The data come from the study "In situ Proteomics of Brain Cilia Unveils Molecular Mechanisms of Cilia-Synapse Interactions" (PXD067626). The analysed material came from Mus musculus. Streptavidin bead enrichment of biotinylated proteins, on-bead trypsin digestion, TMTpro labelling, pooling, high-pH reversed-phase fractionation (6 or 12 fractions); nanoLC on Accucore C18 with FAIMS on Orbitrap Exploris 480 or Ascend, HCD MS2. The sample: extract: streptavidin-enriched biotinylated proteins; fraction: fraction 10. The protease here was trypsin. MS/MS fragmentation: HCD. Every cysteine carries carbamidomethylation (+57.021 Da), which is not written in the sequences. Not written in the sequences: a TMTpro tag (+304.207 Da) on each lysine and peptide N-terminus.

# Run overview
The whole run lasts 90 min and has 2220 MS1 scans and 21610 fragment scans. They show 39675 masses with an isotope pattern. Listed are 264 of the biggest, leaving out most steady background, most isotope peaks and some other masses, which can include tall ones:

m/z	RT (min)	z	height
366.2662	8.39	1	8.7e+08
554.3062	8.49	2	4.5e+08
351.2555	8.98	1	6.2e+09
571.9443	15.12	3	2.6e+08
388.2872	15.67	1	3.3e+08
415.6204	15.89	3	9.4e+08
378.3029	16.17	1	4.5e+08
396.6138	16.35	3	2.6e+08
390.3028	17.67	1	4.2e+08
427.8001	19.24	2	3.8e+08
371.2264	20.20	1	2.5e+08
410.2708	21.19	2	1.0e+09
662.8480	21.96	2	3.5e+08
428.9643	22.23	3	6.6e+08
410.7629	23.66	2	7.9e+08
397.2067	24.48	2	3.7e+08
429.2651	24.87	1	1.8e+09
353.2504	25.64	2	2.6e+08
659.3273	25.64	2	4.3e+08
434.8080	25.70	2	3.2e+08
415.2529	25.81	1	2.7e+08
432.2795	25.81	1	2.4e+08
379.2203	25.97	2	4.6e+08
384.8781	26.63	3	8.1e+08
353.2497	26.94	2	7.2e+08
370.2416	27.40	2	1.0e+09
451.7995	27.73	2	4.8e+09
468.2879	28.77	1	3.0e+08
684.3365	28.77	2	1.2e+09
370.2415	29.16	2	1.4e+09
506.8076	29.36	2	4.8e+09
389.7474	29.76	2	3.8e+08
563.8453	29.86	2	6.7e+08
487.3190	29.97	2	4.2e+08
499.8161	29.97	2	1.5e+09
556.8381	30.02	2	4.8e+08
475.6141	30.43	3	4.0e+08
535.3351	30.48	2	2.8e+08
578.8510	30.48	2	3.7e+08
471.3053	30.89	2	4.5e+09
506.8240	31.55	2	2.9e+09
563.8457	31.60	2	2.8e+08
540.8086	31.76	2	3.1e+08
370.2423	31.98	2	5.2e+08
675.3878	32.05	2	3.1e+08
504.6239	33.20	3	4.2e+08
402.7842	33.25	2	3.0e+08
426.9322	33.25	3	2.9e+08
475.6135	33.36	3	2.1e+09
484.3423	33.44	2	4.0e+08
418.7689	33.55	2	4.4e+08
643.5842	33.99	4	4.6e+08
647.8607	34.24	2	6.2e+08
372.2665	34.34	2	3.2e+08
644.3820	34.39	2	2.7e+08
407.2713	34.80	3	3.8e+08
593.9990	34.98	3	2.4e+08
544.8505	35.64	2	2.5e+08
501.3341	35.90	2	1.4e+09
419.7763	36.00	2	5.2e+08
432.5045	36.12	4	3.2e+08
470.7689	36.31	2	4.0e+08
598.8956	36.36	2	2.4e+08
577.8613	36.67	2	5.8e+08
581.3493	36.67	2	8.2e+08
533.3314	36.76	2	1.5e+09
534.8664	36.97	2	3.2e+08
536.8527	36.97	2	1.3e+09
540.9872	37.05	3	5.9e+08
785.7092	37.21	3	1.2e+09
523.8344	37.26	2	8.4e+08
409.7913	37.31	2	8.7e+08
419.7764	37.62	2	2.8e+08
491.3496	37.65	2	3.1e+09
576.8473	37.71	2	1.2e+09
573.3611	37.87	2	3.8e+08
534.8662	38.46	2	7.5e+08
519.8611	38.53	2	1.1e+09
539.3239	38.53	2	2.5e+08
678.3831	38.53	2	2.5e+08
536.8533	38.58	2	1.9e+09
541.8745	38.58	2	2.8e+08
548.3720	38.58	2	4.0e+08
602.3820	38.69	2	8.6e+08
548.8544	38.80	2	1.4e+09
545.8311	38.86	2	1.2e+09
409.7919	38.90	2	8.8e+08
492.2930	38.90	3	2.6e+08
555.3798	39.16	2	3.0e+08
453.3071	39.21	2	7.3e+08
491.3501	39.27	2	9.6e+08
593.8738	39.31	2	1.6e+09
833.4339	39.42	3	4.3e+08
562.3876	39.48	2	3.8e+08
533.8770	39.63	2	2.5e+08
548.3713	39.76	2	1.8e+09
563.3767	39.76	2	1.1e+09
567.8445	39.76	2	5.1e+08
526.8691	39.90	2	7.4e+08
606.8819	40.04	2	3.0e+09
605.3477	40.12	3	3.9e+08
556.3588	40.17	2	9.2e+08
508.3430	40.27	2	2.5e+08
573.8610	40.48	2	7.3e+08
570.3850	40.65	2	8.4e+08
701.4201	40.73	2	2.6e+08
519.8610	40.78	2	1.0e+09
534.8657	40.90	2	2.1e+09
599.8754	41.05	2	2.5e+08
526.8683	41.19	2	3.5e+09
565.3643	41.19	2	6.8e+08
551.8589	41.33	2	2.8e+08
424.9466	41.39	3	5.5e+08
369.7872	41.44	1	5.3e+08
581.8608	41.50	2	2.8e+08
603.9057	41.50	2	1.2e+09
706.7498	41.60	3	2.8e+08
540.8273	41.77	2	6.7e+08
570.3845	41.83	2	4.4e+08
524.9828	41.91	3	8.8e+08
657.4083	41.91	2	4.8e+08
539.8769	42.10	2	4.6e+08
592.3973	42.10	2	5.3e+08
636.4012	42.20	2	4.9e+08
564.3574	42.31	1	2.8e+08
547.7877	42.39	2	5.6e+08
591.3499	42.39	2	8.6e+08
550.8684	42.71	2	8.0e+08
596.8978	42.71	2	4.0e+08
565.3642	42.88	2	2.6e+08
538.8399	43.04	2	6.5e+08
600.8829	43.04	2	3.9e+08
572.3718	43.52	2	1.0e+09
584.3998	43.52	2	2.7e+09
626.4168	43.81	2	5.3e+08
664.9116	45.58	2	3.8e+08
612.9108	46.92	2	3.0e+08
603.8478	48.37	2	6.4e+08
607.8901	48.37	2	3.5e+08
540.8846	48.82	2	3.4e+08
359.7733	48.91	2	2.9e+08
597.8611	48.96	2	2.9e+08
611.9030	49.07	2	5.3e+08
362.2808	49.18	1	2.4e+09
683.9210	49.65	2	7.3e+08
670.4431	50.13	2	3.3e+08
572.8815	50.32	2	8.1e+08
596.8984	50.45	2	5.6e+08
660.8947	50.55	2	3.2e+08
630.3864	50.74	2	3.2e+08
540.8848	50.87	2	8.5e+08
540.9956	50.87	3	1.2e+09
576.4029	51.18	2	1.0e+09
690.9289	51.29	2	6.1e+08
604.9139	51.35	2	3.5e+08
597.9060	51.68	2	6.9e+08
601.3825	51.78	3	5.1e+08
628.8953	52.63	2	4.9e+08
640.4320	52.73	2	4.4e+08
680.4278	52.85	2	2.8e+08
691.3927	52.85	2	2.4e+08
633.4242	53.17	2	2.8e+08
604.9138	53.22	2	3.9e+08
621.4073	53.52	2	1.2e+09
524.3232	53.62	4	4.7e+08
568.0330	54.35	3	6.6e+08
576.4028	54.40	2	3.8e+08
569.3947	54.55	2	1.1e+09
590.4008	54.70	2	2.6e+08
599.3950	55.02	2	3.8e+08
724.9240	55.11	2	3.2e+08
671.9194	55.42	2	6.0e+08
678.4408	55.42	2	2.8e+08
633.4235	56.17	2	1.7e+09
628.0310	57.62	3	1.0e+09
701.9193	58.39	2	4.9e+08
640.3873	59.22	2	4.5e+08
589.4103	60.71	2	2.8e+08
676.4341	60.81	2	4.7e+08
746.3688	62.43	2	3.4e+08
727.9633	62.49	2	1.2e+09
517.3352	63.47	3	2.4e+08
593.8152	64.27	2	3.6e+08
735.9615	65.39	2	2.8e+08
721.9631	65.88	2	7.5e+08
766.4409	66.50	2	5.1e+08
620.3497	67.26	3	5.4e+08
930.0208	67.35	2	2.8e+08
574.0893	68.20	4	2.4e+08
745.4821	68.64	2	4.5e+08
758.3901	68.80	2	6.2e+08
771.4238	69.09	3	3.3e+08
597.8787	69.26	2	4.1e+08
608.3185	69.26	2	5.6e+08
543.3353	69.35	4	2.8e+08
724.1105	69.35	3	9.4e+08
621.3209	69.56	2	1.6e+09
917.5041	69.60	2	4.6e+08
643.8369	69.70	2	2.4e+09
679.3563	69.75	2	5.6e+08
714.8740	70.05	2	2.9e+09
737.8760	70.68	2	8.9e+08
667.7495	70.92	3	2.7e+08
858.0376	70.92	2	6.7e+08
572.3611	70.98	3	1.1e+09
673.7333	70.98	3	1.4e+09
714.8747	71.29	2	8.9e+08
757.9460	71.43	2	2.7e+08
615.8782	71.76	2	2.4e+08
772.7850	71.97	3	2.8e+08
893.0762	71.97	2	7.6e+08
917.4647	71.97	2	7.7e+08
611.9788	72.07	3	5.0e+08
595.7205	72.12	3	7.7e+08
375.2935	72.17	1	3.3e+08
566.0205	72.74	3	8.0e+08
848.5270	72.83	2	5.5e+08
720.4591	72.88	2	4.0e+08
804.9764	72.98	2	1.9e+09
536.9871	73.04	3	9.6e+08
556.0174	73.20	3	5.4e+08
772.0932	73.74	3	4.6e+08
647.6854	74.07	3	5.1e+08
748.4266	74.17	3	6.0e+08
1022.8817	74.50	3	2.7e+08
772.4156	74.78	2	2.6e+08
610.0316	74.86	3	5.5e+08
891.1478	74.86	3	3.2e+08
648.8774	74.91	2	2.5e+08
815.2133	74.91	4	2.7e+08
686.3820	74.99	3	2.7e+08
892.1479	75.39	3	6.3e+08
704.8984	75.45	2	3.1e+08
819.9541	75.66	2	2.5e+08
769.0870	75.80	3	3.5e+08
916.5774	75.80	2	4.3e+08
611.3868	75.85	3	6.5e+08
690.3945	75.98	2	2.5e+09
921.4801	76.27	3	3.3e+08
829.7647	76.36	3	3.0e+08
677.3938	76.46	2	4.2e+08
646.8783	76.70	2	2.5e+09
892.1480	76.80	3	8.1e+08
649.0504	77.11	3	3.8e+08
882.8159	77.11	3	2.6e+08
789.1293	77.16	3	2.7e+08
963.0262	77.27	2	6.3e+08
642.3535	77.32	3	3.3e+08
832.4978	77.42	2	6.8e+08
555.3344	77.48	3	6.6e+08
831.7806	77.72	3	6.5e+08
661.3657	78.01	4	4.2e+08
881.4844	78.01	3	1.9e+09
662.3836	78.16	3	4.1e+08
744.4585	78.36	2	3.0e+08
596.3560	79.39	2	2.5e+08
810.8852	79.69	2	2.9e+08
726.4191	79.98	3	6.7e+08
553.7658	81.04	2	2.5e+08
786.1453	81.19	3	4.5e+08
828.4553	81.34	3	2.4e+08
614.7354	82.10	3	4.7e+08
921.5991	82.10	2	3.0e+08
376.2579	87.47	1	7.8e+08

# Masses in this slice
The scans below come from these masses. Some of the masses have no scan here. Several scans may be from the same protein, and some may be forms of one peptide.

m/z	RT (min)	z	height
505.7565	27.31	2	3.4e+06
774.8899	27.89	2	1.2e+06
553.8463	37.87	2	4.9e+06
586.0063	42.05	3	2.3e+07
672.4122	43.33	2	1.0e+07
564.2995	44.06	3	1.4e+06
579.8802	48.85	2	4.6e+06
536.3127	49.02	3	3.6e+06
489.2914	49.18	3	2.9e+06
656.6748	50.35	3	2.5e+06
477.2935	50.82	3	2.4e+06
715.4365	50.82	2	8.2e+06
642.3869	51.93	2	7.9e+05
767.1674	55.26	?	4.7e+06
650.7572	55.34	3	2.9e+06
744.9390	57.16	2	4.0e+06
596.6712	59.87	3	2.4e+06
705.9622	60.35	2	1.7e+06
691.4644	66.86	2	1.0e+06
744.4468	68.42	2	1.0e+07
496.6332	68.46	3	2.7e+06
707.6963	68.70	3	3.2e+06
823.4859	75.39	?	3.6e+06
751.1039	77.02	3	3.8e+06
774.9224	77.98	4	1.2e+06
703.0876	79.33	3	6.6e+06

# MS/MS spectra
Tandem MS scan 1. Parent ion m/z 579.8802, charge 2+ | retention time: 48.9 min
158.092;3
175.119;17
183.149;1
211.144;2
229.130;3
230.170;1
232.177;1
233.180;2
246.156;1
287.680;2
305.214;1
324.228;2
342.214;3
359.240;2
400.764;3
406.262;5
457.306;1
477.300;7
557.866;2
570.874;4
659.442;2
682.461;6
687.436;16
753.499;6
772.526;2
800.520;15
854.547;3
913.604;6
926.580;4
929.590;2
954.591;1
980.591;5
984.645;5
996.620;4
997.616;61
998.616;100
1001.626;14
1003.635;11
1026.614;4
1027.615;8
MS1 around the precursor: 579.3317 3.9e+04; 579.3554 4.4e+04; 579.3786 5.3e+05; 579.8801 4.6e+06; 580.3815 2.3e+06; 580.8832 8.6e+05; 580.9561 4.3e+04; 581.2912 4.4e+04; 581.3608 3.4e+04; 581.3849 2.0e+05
Interpretation: TAPLILAR - 99%
Peak annotations:
- y1, 175.119
- y2, 246.156
- y3, 359.240
- y6, 682.461
- y7, 753.499
- b1, 406.262
- b2, 477.300
- b4, 687.436
- b5, 800.520
- b6, 913.604
- b7, 984.645
- y1-NH3, 158.092
- y2-NH3, 229.130
- y3-NH3, 342.214
- a4, 659.442
- a5, 772.526
- parent-H2O++, 570.874
- internal PLI, 324.228
- cleaved tag, 305.214

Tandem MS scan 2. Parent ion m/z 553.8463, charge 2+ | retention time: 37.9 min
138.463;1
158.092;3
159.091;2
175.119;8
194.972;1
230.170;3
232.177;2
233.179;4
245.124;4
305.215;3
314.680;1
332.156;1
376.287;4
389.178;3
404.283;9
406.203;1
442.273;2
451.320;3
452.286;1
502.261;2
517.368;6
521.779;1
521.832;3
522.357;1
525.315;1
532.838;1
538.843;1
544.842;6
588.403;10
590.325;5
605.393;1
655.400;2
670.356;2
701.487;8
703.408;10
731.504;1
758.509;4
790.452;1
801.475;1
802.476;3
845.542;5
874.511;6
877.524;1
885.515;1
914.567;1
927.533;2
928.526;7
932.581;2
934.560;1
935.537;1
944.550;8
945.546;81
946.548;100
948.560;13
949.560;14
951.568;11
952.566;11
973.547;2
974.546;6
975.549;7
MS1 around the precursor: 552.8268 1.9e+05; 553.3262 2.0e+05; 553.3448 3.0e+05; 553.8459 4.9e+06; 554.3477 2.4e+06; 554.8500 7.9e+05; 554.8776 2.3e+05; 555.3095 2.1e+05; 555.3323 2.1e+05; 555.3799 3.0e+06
Interpretation: VLAIGSSR - 99%
Peak annotations:
- y1, 175.119
- y4, 406.203
- y6, 590.325
- y7, 703.408
- b1, 404.283
- b2, 517.368
- b3, 588.403
- b4, 701.487
- b5, 758.509
- b6, 845.542
- b7, 932.581
- y1-NH3, 158.092
- y2-NH3, 245.124
- y3-NH3, 332.156
- y4-NH3, 389.178
- y5-NH3, 502.261
- b7-H2O, 914.567
- a1, 376.287
- parent-H2O++, 544.842
- cleaved tag, 305.215

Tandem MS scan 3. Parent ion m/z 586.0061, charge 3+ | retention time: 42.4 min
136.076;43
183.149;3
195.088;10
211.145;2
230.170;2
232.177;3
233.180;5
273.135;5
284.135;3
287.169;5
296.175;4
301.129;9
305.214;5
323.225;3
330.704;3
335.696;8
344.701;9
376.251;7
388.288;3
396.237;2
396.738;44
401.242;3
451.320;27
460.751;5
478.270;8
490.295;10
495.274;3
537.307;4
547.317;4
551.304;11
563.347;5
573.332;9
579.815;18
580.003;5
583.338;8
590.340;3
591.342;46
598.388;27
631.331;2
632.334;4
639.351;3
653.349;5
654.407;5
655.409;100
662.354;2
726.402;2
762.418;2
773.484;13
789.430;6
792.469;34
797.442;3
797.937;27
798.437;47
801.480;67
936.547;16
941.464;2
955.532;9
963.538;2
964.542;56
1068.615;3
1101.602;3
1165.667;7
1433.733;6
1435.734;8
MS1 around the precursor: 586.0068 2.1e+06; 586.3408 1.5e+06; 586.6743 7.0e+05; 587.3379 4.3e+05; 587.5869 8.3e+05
Interpretation: ANTPLYHGFK - 99%
Peak annotations:
- y1, 451.320
- y2, 598.388
- y3, 655.409
- y4, 792.469
- y4++, 396.738
- y5, 955.532
- y5++, 478.270
- y6, 1068.615
- y7, 1165.667
- y7++, 583.338
- b1, 376.251
- b2, 490.295
- b3, 591.342
- b5, 801.480
- b6, 964.542
- b7, 1101.602
- b7++, 551.304
- b8++, 579.815
- b9++, 653.349
- b3-H2O, 573.332
- a3, 563.347
- a5, 773.484
- a6, 936.547
- parent-H2O+++, 580.003
- internal PL-CO, 183.149
- internal HG, 195.088
- internal PL, 211.145
- internal YH-CO, 273.135
- internal YH, 301.129
- immonium Y, 136.076
- cleaved tag, 305.214

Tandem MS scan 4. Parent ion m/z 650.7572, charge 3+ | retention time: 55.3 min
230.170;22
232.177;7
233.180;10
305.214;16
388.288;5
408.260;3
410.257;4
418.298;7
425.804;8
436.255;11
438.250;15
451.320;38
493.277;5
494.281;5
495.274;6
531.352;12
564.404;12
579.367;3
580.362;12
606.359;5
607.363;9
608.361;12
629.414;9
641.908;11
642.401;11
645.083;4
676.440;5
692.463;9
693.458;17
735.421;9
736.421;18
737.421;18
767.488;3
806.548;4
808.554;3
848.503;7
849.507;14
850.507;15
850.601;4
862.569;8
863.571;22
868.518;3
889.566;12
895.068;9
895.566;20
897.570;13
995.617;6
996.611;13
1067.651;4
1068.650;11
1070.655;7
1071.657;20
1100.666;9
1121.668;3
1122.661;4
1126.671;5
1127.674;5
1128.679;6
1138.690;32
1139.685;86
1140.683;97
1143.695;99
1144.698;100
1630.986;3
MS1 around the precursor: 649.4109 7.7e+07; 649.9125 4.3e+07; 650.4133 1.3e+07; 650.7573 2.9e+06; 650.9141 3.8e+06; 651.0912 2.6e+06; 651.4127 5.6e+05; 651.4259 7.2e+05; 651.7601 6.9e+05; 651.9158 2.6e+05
Interpretation: IKPNPVLEK - 90%
Peak annotations:
- y1, 451.320
- y2, 580.362
- y5, 889.566
- y7, 1100.666
- b1, 418.298
- b2, 850.601
- b2++, 425.804
- b4++, 531.352
- b6++, 629.414
- parent-NH3+++, 645.083
- cleaved tag, 305.214

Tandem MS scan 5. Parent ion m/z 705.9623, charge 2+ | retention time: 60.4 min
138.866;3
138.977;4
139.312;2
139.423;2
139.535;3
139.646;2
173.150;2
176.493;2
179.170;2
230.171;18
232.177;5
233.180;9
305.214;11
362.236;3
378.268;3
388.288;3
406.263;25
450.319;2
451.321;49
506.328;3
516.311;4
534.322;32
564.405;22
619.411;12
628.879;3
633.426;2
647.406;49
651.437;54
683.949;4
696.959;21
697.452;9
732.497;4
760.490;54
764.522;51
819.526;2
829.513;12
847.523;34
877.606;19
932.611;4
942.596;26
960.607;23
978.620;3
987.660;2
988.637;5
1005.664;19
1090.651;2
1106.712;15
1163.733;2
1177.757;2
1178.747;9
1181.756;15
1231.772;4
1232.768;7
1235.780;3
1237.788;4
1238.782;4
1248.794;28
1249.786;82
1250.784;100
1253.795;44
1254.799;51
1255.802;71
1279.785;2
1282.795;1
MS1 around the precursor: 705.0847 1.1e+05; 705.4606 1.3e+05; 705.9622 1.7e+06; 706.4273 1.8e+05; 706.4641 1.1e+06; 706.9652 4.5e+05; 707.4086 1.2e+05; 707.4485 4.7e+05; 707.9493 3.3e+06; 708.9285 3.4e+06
Interpretation: TQILSIK - 99%
Peak annotations:
- y1, 451.321
- y2, 564.405
- y3, 651.437
- y4, 764.522
- y5, 877.606
- y6, 1005.664
- b1, 406.263
- b2, 534.322
- b3, 647.406
- b4, 760.490
- b5, 847.523
- b6, 960.607
- y3-H2O, 633.426
- y6-H2O, 987.660
- y6-NH3, 988.637
- b2-H2O, 516.311
- b5-H2O, 829.513
- b6-H2O, 942.596
- a1, 378.268
- a2, 506.328
- a3, 619.411
- a4, 732.497
- a5, 819.526
- a6, 932.611
- parent-H2O++, 696.959
- parent-NH3++, 697.452
- cleaved tag, 305.214

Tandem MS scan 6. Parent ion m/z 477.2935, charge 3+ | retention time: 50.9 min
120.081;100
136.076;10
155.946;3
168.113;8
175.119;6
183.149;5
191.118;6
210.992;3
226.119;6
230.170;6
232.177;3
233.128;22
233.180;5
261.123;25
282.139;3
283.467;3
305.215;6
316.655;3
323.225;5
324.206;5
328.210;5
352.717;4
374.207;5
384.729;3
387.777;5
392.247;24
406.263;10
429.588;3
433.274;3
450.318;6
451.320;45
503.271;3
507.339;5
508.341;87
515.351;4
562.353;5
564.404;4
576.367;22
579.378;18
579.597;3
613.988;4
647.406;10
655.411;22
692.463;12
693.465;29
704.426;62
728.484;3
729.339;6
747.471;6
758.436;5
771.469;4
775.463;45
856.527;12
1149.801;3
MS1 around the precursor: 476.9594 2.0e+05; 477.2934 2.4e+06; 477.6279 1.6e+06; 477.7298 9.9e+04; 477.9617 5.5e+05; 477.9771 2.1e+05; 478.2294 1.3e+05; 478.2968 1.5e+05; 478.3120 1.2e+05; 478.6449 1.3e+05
Interpretation: TLGAGAFGK - 99%
Peak annotations:
- y1, 451.320
- y2, 508.341
- y3, 655.411
- y3++, 328.210
- b1, 406.263
- b3, 576.367
- b4, 647.406
- b5, 704.426
- b6, 775.463
- a6, 747.471
- immonium F, 120.081
- cleaved tag, 305.215

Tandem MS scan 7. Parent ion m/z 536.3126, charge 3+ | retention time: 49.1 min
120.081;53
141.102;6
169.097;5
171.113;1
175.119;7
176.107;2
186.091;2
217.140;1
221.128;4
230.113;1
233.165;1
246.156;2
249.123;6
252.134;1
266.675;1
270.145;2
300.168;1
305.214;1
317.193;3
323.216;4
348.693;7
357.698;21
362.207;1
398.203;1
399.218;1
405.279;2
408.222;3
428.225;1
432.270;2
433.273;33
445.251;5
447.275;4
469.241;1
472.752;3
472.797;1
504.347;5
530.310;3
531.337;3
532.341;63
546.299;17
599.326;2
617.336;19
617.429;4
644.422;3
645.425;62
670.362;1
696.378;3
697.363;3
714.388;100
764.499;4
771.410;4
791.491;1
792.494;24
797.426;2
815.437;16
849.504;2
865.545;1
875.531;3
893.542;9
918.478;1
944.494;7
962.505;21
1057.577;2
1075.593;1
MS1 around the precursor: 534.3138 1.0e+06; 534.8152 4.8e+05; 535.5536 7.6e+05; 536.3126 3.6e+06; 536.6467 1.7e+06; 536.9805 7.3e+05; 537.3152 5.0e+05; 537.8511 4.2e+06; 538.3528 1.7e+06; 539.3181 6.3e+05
Interpretation: QVLFTPATQAAR - 99%
Peak annotations:
- y1, 175.119
- y2, 246.156
- y3, 317.193
- y4, 445.251
- y5, 546.299
- y6, 617.336
- y7, 714.388
- y7++, 357.698
- y8, 815.437
- y8++, 408.222
- y9, 962.505
- y10, 1075.593
- b1, 433.273
- b2, 532.341
- b3, 645.425
- b4, 792.494
- b5, 893.542
- y3-NH3, 300.168
- y4-NH3, 428.225
- y6-H2O, 599.326
- y7-H2O, 696.378
- y7-NH3, 697.363
- y7-H2O++, 348.693
- y8-H2O, 797.426
- y8-H2O++, 399.218
- y9-H2O, 944.494
- y9-H2O++, 472.752
- y10-H2O, 1057.577
- b5-H2O, 875.531
- a1, 405.279
- a2, 504.347
- a3, 617.429
- a4, 764.499
- a5, 865.545
- parent-H2O+++, 530.310
- internal PA-CO, 141.102
- internal PA, 169.097
- internal FT-CO, 221.128
- internal TQ, 230.113
- internal FT, 249.123
- internal TPA-H2O, 252.134
- internal TPA, 270.145
- internal LFT, 362.207
- internal PATQ, 398.203
- internal PATQA, 469.241
- immonium F, 120.081
- cleaved tag, 305.214

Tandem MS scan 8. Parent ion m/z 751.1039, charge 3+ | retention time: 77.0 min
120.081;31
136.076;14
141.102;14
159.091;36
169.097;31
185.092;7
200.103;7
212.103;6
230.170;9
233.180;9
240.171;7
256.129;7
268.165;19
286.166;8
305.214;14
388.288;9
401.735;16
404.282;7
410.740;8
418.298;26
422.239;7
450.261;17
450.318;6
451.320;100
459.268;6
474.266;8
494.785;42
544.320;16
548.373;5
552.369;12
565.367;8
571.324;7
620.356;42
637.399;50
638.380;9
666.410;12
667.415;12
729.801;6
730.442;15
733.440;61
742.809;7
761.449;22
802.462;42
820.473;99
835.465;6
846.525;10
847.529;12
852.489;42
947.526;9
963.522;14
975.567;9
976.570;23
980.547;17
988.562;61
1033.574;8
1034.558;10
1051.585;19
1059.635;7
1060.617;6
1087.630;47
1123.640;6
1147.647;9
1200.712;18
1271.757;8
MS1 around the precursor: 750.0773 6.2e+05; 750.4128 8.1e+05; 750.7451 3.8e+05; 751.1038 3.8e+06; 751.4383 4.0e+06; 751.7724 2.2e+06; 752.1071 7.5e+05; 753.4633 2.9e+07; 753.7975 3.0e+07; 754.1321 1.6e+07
Interpretation: LSDLSPAVIAQTNWK - 99%
Peak annotations:
- y1, 451.320
- y2, 637.399
- y4, 852.489
- y5, 980.547
- y6, 1051.585
- b1, 418.298
- b3, 620.356
- b4, 733.440
- b5, 820.473
- b7, 988.562
- b8, 1087.630
- b9, 1200.712
- b10, 1271.757
- y4-NH3, 835.465
- y5-NH3, 963.522
- y6-H2O, 1033.574
- y6-NH3, 1034.558
- y7-NH3, 1147.647
- b5-H2O, 802.462
- a8, 1059.635
- internal PA-CO, 141.102
- internal PA, 169.097
- internal SP, 185.092
- internal AQ, 200.103
- internal SPA, 256.129
- internal PAV, 268.165
- immonium W, 159.091
- cleaved tag, 305.214

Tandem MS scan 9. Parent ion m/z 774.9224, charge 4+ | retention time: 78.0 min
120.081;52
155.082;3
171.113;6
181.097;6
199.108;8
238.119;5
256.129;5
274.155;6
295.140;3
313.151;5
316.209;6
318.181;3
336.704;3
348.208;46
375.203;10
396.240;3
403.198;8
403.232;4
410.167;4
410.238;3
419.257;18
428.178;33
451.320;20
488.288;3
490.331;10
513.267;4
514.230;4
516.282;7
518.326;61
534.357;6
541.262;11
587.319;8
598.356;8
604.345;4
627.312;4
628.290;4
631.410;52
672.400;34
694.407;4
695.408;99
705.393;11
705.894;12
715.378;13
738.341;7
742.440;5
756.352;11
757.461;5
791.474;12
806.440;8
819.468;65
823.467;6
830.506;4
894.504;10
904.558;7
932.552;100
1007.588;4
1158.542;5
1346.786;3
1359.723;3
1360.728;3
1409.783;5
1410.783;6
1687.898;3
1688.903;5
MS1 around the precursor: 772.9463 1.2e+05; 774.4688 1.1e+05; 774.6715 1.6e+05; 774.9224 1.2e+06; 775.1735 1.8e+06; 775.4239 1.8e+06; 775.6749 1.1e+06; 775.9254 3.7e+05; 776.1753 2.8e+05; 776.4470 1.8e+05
Interpretation: NVPGFLPTNDLSQPTGFLAQPM(ox)K - 99%
Peak annotations:
- y1, 451.320
- y2, 598.356
- y3, 695.408
- y3++, 348.208
- y4, 823.467
- y5, 894.504
- y6, 1007.588
- y10, 1409.783
- y10++, 705.393
- b1, 419.257
- b2, 518.326
- b4, 672.400
- b5, 819.468
- b6, 932.552
- b10, 1359.723
- b13, 1687.898
- y2-CH4SO, 534.357
- y3-CH4SO, 631.410
- y3-CH4SO++, 316.209
- y4-NH3, 806.440
- y5-CH4SO, 830.506
- a2, 490.331
- a5, 791.474
- a6, 904.558
- internal PG, 155.082
- internal PT-CO, 171.113
- internal PT-H2O, 181.097
- internal PT, 199.108
- internal PTG-H2O, 238.119
- internal PTG, 256.129
- internal PTN-H2O, 295.140
- internal PTN, 313.151
- internal GFL, 318.181
- internal PTGF, 403.198
- internal LAQP, 410.238
- internal PTND, 428.178
- internal PTGFL, 516.282
- internal PTNDL, 541.262
- internal PTGFLA, 587.319
- internal PTNDLS, 628.290
- immonium F, 120.081
- y10++ iso1, 705.894
- b10 iso1, 1360.728
- y10 iso1, 1410.783
- b13 iso1, 1688.903

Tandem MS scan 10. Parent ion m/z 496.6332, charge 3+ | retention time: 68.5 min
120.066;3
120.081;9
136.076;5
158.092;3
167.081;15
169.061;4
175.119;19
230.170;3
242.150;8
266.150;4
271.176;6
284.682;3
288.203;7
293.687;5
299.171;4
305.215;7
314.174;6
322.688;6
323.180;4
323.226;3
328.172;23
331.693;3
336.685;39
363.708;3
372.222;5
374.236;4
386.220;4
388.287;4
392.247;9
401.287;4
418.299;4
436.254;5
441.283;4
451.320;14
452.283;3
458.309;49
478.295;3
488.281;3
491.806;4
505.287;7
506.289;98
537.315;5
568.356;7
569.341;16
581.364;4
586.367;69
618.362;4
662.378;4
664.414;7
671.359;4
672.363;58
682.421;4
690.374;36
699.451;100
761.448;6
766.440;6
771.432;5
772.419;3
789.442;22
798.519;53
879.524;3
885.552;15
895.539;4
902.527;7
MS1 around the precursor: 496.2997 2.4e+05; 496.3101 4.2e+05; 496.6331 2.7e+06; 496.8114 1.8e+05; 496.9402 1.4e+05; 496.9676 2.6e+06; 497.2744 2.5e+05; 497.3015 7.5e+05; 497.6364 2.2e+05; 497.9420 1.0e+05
Interpretation: SNPSVLQGLLR - 99%
Peak annotations:
- y1, 175.119
- y2, 288.203
- y3, 401.287
- y4, 458.309
- y5, 586.367
- y5++, 293.687
- y6, 699.451
- y7, 798.519
- y8, 885.552
- y9++, 491.806
- b1, 392.247
- b2, 506.289
- b4, 690.374
- b5, 789.442
- b6, 902.527
- y1-NH3, 158.092
- y2-NH3, 271.176
- y4-NH3, 441.283
- y5-NH3, 569.341
- y6-NH3, 682.421
- b2-H2O, 488.281
- b4-H2O, 672.363
- b5-H2O, 771.432
- b5-NH3, 772.419
- a2, 478.295
- a4, 662.378
- a5, 761.448
- internal LQ, 242.150
- internal LQG, 299.171
- cleaved tag, 305.215

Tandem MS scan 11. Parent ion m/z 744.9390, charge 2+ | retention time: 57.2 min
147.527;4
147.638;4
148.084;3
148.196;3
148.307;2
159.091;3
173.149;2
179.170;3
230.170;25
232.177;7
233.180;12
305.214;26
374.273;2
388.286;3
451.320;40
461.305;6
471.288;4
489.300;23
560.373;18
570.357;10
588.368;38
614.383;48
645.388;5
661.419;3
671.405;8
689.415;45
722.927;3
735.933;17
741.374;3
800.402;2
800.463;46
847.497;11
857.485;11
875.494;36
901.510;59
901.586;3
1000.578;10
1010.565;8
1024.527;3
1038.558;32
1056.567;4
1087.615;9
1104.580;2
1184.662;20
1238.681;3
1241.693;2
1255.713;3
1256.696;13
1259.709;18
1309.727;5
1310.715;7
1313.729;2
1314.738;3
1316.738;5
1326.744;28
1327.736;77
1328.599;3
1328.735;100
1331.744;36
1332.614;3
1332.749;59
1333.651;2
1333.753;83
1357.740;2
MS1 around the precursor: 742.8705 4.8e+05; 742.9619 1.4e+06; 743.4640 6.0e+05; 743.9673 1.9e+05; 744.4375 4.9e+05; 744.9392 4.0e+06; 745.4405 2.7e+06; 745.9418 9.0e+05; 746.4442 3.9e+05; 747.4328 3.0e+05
Interpretation: PSVTWYK - 99%
Peak annotations:
- y1, 451.320
- y2, 614.383
- y3, 800.463
- y4, 901.510
- y5, 1000.578
- y6, 1087.615
- b2, 489.300
- b3, 588.368
- b4, 689.415
- b5, 875.494
- b6, 1038.558
- b2-H2O, 471.288
- b3-H2O, 570.357
- b4-H2O, 671.405
- b5-H2O, 857.485
- a1, 374.273
- a2, 461.305
- a3, 560.373
- a4, 661.419
- a5, 847.497
- a6, 1010.565
- parent-H2O++, 735.933
- immonium W, 159.091
- cleaved tag, 305.214

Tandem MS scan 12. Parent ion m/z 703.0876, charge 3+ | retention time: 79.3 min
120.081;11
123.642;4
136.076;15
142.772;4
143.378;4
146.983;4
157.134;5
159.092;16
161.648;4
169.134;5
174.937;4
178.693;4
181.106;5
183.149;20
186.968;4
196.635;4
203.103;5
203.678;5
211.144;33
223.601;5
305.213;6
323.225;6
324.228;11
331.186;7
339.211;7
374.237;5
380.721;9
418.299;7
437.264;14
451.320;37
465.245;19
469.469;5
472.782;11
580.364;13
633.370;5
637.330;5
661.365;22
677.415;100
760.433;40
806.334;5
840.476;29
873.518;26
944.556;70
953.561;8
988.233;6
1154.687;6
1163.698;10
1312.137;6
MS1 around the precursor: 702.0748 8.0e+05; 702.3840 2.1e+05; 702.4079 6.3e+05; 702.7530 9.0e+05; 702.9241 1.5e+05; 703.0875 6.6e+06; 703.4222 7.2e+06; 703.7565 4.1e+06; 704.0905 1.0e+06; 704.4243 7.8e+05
Interpretation: CPVVLAPLLYPEK - 99%
Peak annotations:
- y1, 451.320
- y2, 580.364
- y3, 677.415
- y3++, 339.211
- y4, 840.476
- y5, 953.561
- y7, 1163.698
- b1, 465.245
- b3, 661.365
- b4, 760.433
- b5, 873.518
- b6, 944.556
- b8, 1154.687
- a3, 633.370
- internal PL-CO, 183.149
- internal PL, 211.144
- internal PLL, 324.228
- immonium Y, 136.076
- cleaved tag, 305.213

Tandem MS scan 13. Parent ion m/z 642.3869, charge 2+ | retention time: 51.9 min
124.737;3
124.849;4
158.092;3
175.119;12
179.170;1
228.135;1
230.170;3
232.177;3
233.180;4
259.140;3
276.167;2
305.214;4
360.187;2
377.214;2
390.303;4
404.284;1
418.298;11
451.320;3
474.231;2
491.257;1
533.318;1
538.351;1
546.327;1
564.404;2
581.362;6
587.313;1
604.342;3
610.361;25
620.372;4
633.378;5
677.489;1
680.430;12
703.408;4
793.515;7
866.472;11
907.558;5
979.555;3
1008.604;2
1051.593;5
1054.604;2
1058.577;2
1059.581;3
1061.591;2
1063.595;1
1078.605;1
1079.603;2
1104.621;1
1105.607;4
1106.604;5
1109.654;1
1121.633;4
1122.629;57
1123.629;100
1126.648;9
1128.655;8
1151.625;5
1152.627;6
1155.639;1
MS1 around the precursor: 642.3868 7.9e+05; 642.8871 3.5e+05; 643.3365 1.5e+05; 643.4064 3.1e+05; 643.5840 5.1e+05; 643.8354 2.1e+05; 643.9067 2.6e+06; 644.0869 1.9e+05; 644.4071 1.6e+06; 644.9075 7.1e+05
Interpretation: LYVLNTTR - 99%
Peak annotations:
- y1, 175.119
- y2, 276.167
- y3, 377.214
- y4, 491.257
- y5, 604.342
- y6, 703.408
- y7, 866.472
- b1, 418.298
- b2, 581.362
- b3, 680.430
- b4, 793.515
- b5, 907.558
- b6, 1008.604
- b7, 1109.654
- y1-NH3, 158.092
- y2-NH3, 259.140
- y3-NH3, 360.187
- y4-NH3, 474.231
- y5-NH3, 587.313
- a1, 390.303
- parent-H2O++, 633.378
- cleaved tag, 305.214

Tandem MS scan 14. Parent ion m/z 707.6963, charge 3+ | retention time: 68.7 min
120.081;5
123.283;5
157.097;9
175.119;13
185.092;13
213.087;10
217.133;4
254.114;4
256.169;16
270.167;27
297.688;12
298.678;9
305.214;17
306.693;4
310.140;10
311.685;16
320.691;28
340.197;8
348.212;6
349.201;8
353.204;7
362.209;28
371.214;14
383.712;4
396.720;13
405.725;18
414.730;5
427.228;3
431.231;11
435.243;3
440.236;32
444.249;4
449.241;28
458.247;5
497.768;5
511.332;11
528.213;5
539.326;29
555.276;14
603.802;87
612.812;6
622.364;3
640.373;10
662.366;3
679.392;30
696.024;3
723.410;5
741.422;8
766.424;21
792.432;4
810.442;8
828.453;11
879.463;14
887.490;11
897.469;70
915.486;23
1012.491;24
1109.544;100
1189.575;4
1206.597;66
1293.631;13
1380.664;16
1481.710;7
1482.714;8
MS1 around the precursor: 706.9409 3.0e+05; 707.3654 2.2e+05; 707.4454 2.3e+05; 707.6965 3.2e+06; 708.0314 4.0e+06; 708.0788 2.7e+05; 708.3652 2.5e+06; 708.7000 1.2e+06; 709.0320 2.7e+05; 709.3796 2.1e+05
Interpretation: PHTTSSPPDMSPFFLR - 99%
Peak annotations:
- y1, 175.119
- y5, 679.392
- y5++, 340.197
- y6, 766.424
- y6++, 383.712
- y7, 897.469
- y7++, 449.241
- y8, 1012.491
- y9, 1109.544
- y9++, 555.276
- y10, 1206.597
- y10++, 603.802
- y11, 1293.631
- y12, 1380.664
- y13, 1481.710
- b2, 539.326
- b2++, 270.167
- b3, 640.373
- b3++, 320.691
- b4, 741.422
- b4++, 371.214
- b5, 828.453
- b5++, 414.730
- b6, 915.486
- b6++, 458.247
- b9++, 612.812
- y5-NH3, 662.366
- y10-NH3, 1189.575
- b3-H2O, 622.364
- b3-H2O++, 311.685
- b4-H2O, 723.410
- b4-H2O++, 362.209
- b5-H2O, 810.442
- b5-H2O++, 405.725
- b7-H2O++, 497.768
- a2, 511.332
- a6, 887.490
- internal SP-CO, 157.097
- internal SP, 185.092
- internal PD, 213.087
- internal PPD, 310.140
- internal PPDMS, 528.213
- immonium F, 120.081
- cleaved tag, 305.214
- y13 iso1, 1482.714

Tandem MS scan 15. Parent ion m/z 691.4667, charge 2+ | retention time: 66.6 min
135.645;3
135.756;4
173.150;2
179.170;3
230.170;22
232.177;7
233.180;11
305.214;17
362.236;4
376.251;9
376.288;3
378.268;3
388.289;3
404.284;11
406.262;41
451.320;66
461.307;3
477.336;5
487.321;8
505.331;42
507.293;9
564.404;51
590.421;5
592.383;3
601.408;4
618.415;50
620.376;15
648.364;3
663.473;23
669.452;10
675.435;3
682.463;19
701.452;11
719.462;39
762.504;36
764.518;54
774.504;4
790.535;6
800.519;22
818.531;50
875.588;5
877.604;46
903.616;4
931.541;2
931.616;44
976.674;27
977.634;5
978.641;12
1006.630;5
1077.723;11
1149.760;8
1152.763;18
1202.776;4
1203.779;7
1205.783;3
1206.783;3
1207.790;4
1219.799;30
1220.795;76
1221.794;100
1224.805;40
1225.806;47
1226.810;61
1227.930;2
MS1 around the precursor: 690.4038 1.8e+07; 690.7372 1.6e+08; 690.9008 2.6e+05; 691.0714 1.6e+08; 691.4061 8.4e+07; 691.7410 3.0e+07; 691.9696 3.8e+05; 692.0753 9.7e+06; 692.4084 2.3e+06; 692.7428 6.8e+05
Interpretation: TVLTVIK - 98%
Peak annotations:
- y1, 451.320
- y2, 564.404
- y3, 663.473
- y4, 764.518
- y5, 877.604
- y6, 976.674
- b1, 406.262
- b2, 505.331
- b3, 618.415
- b4, 719.462
- b5, 818.531
- b6, 931.616
- b2-H2O, 487.321
- b4-H2O, 701.452
- b5-H2O, 800.519
- a1, 378.268
- a2, 477.336
- a3, 590.421
- a5, 790.535
- a6, 903.616
- parent-H2O++, 682.463
- cleaved tag, 305.214

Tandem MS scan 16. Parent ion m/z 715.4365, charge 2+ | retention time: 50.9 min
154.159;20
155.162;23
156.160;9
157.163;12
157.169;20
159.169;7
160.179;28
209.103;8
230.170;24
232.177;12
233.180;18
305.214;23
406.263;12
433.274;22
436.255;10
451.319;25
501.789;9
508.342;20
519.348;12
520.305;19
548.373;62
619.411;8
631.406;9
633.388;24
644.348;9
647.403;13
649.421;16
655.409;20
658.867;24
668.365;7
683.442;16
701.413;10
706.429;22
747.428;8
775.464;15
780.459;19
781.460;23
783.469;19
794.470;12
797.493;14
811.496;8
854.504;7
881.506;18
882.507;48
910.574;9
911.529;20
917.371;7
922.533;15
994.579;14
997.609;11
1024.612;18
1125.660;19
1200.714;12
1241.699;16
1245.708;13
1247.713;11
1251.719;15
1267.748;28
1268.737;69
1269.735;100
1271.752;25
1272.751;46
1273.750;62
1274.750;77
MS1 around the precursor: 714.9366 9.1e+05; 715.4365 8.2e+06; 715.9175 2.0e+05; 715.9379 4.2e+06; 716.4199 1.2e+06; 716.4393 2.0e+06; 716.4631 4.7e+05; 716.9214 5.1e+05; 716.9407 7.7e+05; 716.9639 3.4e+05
The same neutral mass as scan 6, in a different charge state and at about the same time. Shared peaks include scan 6's b1, b4, b6, y1, y2 and y3.
Interpretation: TLGAGAFGK - 99%
Peak annotations:
- y1, 451.319
- y2, 508.342
- y3, 655.409
- y5, 783.469
- y6, 854.504
- y7, 911.529
- y8, 1024.612
- b1, 406.263
- b2, 519.348
- b4, 647.403
- b6, 775.464
- b7, 922.533
- a3, 548.373
- a4, 619.411
- parent-H2O++, 706.429
- cleaved tag, 305.214

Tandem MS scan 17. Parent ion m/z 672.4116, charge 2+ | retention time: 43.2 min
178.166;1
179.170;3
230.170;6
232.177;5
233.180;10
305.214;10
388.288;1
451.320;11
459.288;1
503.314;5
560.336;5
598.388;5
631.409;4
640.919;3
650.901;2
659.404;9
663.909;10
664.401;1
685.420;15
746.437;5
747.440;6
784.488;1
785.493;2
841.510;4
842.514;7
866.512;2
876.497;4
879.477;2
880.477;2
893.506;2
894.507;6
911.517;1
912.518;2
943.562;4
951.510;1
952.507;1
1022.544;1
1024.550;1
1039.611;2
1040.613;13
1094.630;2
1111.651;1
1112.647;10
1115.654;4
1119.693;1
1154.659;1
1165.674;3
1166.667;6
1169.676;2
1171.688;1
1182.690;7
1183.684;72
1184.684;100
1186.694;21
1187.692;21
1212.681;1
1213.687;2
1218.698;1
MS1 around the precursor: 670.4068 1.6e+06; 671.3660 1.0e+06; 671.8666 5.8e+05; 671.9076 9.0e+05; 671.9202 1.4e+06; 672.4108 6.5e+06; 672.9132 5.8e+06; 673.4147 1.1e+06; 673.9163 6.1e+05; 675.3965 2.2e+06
Interpretation: PTGVSFK - 98%
Peak annotations:
- y1, 451.320
- y2, 598.388
- y3, 685.420
- y4, 784.488
- y5, 841.510
- b2, 503.314
- b3, 560.336
- b4, 659.404
- b5, 746.437
- b6, 893.506
- a4, 631.409
- cleaved tag, 305.214

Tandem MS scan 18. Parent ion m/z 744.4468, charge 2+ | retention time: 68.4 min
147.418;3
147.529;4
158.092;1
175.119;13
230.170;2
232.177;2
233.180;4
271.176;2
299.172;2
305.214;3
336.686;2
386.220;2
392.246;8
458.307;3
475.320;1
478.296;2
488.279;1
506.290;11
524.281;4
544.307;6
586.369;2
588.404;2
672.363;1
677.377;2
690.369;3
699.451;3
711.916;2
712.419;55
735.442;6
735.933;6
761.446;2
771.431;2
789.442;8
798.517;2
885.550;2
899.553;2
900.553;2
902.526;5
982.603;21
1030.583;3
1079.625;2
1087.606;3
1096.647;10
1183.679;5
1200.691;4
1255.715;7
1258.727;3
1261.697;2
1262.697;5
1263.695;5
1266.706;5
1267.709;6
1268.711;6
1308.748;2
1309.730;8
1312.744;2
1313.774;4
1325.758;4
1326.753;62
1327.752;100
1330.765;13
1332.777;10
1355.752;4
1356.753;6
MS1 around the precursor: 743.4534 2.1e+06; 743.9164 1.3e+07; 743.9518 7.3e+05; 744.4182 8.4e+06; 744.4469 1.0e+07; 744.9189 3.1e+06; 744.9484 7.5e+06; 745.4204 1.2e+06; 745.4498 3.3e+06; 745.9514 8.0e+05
Same neutral mass as scan 10, at another charge and at about the same time. The peaks in common include scan 10's b5, b6, y1, y4, y5, y6, y7 and y8.
Interpretation: SNPSVLQGLLR - 99%
Peak annotations:
- y1, 175.119
- y4, 458.307
- y5, 586.369
- y6, 699.451
- y7, 798.517
- y8, 885.550
- y9, 982.603
- y10, 1096.647
- b1, 392.246
- b2, 506.290
- b4, 690.369
- b5, 789.442
- b6, 902.526
- b7, 1030.583
- b8, 1087.606
- b9, 1200.691
- b10, 1313.774
- y1-NH3, 158.092
- y2-NH3, 271.176
- y10-NH3, 1079.625
- b2-H2O, 488.279
- b4-H2O, 672.363
- b5-H2O, 771.431
- a2, 478.296
- a5, 761.446
- parent-H2O++, 735.442
- parent-NH3++, 735.933
- internal LQG, 299.172
- cleaved tag, 305.214

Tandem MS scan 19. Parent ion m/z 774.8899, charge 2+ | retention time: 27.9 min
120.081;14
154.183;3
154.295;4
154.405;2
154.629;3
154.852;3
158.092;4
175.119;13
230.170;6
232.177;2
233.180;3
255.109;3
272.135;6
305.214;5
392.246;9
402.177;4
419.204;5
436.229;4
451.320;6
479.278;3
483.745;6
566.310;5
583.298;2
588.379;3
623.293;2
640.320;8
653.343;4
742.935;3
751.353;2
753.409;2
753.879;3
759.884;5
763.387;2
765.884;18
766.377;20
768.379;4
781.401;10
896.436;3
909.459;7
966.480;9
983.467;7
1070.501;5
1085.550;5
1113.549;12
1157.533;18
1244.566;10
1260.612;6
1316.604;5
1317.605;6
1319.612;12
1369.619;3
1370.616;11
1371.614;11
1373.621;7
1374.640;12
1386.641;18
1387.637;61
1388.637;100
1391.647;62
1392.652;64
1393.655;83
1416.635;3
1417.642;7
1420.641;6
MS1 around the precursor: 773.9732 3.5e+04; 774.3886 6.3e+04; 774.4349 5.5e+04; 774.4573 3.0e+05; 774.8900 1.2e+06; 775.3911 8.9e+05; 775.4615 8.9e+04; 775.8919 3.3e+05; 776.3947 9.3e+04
Interpretation: SSSSQQGFFNR - 99%
Peak annotations:
- y1, 175.119
- y3, 436.229
- y4, 583.298
- y5, 640.320
- y6, 768.379
- y7, 896.436
- y8, 983.467
- y9, 1070.501
- y10, 1157.533
- b1, 392.246
- b2, 479.278
- b3, 566.310
- b4, 653.343
- b5, 781.401
- b6, 909.459
- b7, 966.480
- b8, 1113.549
- b9, 1260.612
- y1-NH3, 158.092
- y2-NH3, 272.135
- y3-NH3, 419.204
- y5-NH3, 623.293
- y6-NH3, 751.353
- b5-H2O, 763.387
- a5, 753.409
- a8, 1085.550
- parent-H2O++, 765.884
- parent-NH3++, 766.377
- immonium F, 120.081
- cleaved tag, 305.214

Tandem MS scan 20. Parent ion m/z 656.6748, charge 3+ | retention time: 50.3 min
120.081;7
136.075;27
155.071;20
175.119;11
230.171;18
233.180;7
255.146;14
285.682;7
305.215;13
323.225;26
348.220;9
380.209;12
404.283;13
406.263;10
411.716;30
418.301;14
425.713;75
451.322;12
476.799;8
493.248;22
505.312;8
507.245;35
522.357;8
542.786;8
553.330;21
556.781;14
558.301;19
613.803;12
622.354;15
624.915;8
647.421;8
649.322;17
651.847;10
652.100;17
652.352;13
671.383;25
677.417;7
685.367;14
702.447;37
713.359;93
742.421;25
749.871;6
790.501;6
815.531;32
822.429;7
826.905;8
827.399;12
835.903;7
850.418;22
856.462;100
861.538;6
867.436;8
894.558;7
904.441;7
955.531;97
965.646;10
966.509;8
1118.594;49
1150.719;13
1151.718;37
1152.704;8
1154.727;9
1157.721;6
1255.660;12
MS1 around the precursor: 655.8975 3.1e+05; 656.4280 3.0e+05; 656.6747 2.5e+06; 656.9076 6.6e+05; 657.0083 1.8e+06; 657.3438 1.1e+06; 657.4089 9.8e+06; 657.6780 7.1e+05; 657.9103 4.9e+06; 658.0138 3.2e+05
Interpretation: TFCHYVNAINTAPR - 99%
Peak annotations:
- y1, 175.119
- y5, 558.301
- y6, 671.383
- y7, 742.421
- y8, 856.462
- y9, 955.531
- y10, 1118.594
- y11, 1255.660
- b1, 406.263
- b2, 553.330
- b3, 713.359
- b4, 850.418
- b4++, 425.713
- b5++, 507.245
- b6++, 556.781
- b7++, 613.803
- b8++, 649.322
- y2-NH3, 255.146
- a3, 685.367
- a4, 822.429
- immonium F, 120.081
- immonium Y, 136.075
- cleaved tag, 305.215

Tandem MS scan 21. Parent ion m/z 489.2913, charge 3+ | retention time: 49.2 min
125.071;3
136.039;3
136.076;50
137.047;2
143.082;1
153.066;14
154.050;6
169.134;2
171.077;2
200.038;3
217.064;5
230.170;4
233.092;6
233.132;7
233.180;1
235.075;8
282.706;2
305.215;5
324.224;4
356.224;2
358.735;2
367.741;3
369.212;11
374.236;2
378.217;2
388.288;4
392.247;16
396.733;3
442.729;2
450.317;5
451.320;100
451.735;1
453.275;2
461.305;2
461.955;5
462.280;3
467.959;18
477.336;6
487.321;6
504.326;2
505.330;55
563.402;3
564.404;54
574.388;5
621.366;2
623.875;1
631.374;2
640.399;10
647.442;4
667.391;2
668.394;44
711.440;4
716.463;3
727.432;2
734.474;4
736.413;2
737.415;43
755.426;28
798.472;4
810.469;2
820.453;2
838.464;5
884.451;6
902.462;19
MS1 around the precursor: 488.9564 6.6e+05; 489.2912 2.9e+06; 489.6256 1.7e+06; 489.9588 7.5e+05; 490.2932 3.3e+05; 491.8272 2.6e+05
Interpretation: SLYSM(ox)IK - 99%
Peak annotations:
- y1, 451.320
- y2, 564.404
- y2++, 282.706
- y3, 711.440
- y3++, 356.224
- y4, 798.472
- b1, 392.247
- b2, 505.330
- b3, 668.394
- b4, 755.426
- b5, 902.462
- y3-CH4SO, 647.442
- y3-CH4SO++, 324.224
- y4-CH4SO, 734.474
- b2-H2O, 487.321
- b4-H2O, 737.415
- b5-CH4SO, 838.464
- b5-H2O, 884.451
- a2, 477.336
- a3, 640.399
- a4, 727.432
- parent-CH4SO+++, 467.959
- internal SM(ox)-H2O, 217.064
- internal SM(ox), 235.075
- immonium Y, 136.076
- cleaved tag, 305.215

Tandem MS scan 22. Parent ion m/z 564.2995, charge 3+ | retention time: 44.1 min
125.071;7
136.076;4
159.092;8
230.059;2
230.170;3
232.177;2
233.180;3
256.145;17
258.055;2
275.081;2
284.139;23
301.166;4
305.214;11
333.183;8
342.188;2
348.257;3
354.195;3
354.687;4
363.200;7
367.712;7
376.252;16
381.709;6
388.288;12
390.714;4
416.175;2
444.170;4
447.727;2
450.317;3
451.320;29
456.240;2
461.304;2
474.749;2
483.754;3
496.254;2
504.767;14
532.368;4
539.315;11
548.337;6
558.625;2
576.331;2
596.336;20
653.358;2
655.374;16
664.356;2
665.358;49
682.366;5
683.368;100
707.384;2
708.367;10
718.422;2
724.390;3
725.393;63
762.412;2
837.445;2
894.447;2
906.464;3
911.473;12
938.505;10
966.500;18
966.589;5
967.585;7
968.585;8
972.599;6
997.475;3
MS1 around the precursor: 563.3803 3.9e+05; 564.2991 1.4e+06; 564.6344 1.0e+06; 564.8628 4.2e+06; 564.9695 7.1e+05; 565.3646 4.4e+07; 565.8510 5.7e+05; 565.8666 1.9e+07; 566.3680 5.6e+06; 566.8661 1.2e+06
Interpretation: AYGSPWCNK - 99%
Peak annotations:
- y1, 451.320
- y3, 725.393
- y3++, 363.200
- y4, 911.473
- y4++, 456.240
- y5++, 504.767
- b1, 376.252
- b2, 539.315
- b3, 596.336
- b4, 683.368
- b6, 966.500
- y2-NH3, 548.337
- y3-H2O, 707.384
- y3-NH3, 708.367
- y3-NH3++, 354.687
- y4-NH3, 894.447
- y4-NH3++, 447.727
- y5-NH3++, 496.254
- b4-H2O, 665.358
- b5-H2O, 762.412
- a1, 348.257
- a4, 655.374
- a6, 938.505
- parent-NH3+++, 558.625
- internal PW-CO, 256.145
- internal CN, 275.081
- internal PW, 284.139
- internal PWC, 444.170
- immonium Y, 136.076
- immonium W, 159.092
- cleaved tag, 305.214

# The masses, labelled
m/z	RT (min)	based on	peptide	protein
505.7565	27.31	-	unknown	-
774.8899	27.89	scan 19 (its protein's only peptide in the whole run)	SSSSQQGFFNR	Fam241b (rests on one peptide)
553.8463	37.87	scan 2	VLAIGSSR	Ubr4
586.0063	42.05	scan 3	ANTPLYHGFK	Ubr4
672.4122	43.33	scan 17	PTGVSFK	Cnot1
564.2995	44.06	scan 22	AYGSPWCNK	Cnot1
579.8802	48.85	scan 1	TAPLILAR	Ubr4
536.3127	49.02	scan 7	QVLFTPATQAAR	Ubr4
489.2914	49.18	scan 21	SLYSM(ox)IK	Anxa6 (or a close relative)
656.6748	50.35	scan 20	TFCHYVNAINTAPR	Dennd5b
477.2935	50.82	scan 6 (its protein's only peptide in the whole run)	TLGAGAFGK	Kit (or a close relative) (rests on one peptide)
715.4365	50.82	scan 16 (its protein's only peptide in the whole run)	TLGAGAFGK	Kit (or a close relative) (rests on one peptide)
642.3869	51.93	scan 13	LYVLNTTR	Ubr4
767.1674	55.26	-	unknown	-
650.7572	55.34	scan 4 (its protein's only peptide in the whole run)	IKPNPVLEK	Cers4 (rests on one peptide)
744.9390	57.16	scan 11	PSVTWYK	Il1rap
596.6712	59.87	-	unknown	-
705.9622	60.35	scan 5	TQILSIK	Il1rap
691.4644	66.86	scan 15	TVLTVIK	Il1rap
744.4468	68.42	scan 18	SNPSVLQGLLR	Ubr4
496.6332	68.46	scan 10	SNPSVLQGLLR	Ubr4
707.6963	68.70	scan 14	PHTTSSPPDMSPFFLR	Ubr4
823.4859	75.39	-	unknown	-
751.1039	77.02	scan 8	LSDLSPAVIAQTNWK	Dennd5b
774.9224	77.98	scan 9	NVPGFLPTNDLSQPTGFLAQPM(ox)K	Cnot1
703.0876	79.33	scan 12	CPVVLAPLLYPEK	Cnot1

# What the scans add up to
- Scans 1, 2, 3, 7, 10, 13, 14 and 18: 7 peptides of E3 ubiquitin-protein ligase UBR4 (Ubr4, A2AN08). These scans cover residues 850-857, 903-912, 1200-1207, 3124-3139, 4128-4139, 4605-4615 and 4995-5002 of its 5180 residues.
- Scans 5, 11 and 15: 3 peptides of Interleukin-1 receptor accessory protein (Il1rap, Q61730). These scans cover residues 173-179, 313-319 and 519-525 of its 570 residues.
- Scans 8 and 20: 2 peptides of DENN domain-containing protein 5B (Dennd5b, A2RSQ0). These scans cover residues 720-734 and 1184-1197 of its 1274 residues.
- Scans 9, 12, 17 and 22: 4 peptides of CCR4-NOT transcription complex subunit 1 (Cnot1, Q6ZQ08). These scans cover residues 219-231, 1056-1062, 1577-1599 and 1699-1707 of its 2375 residues.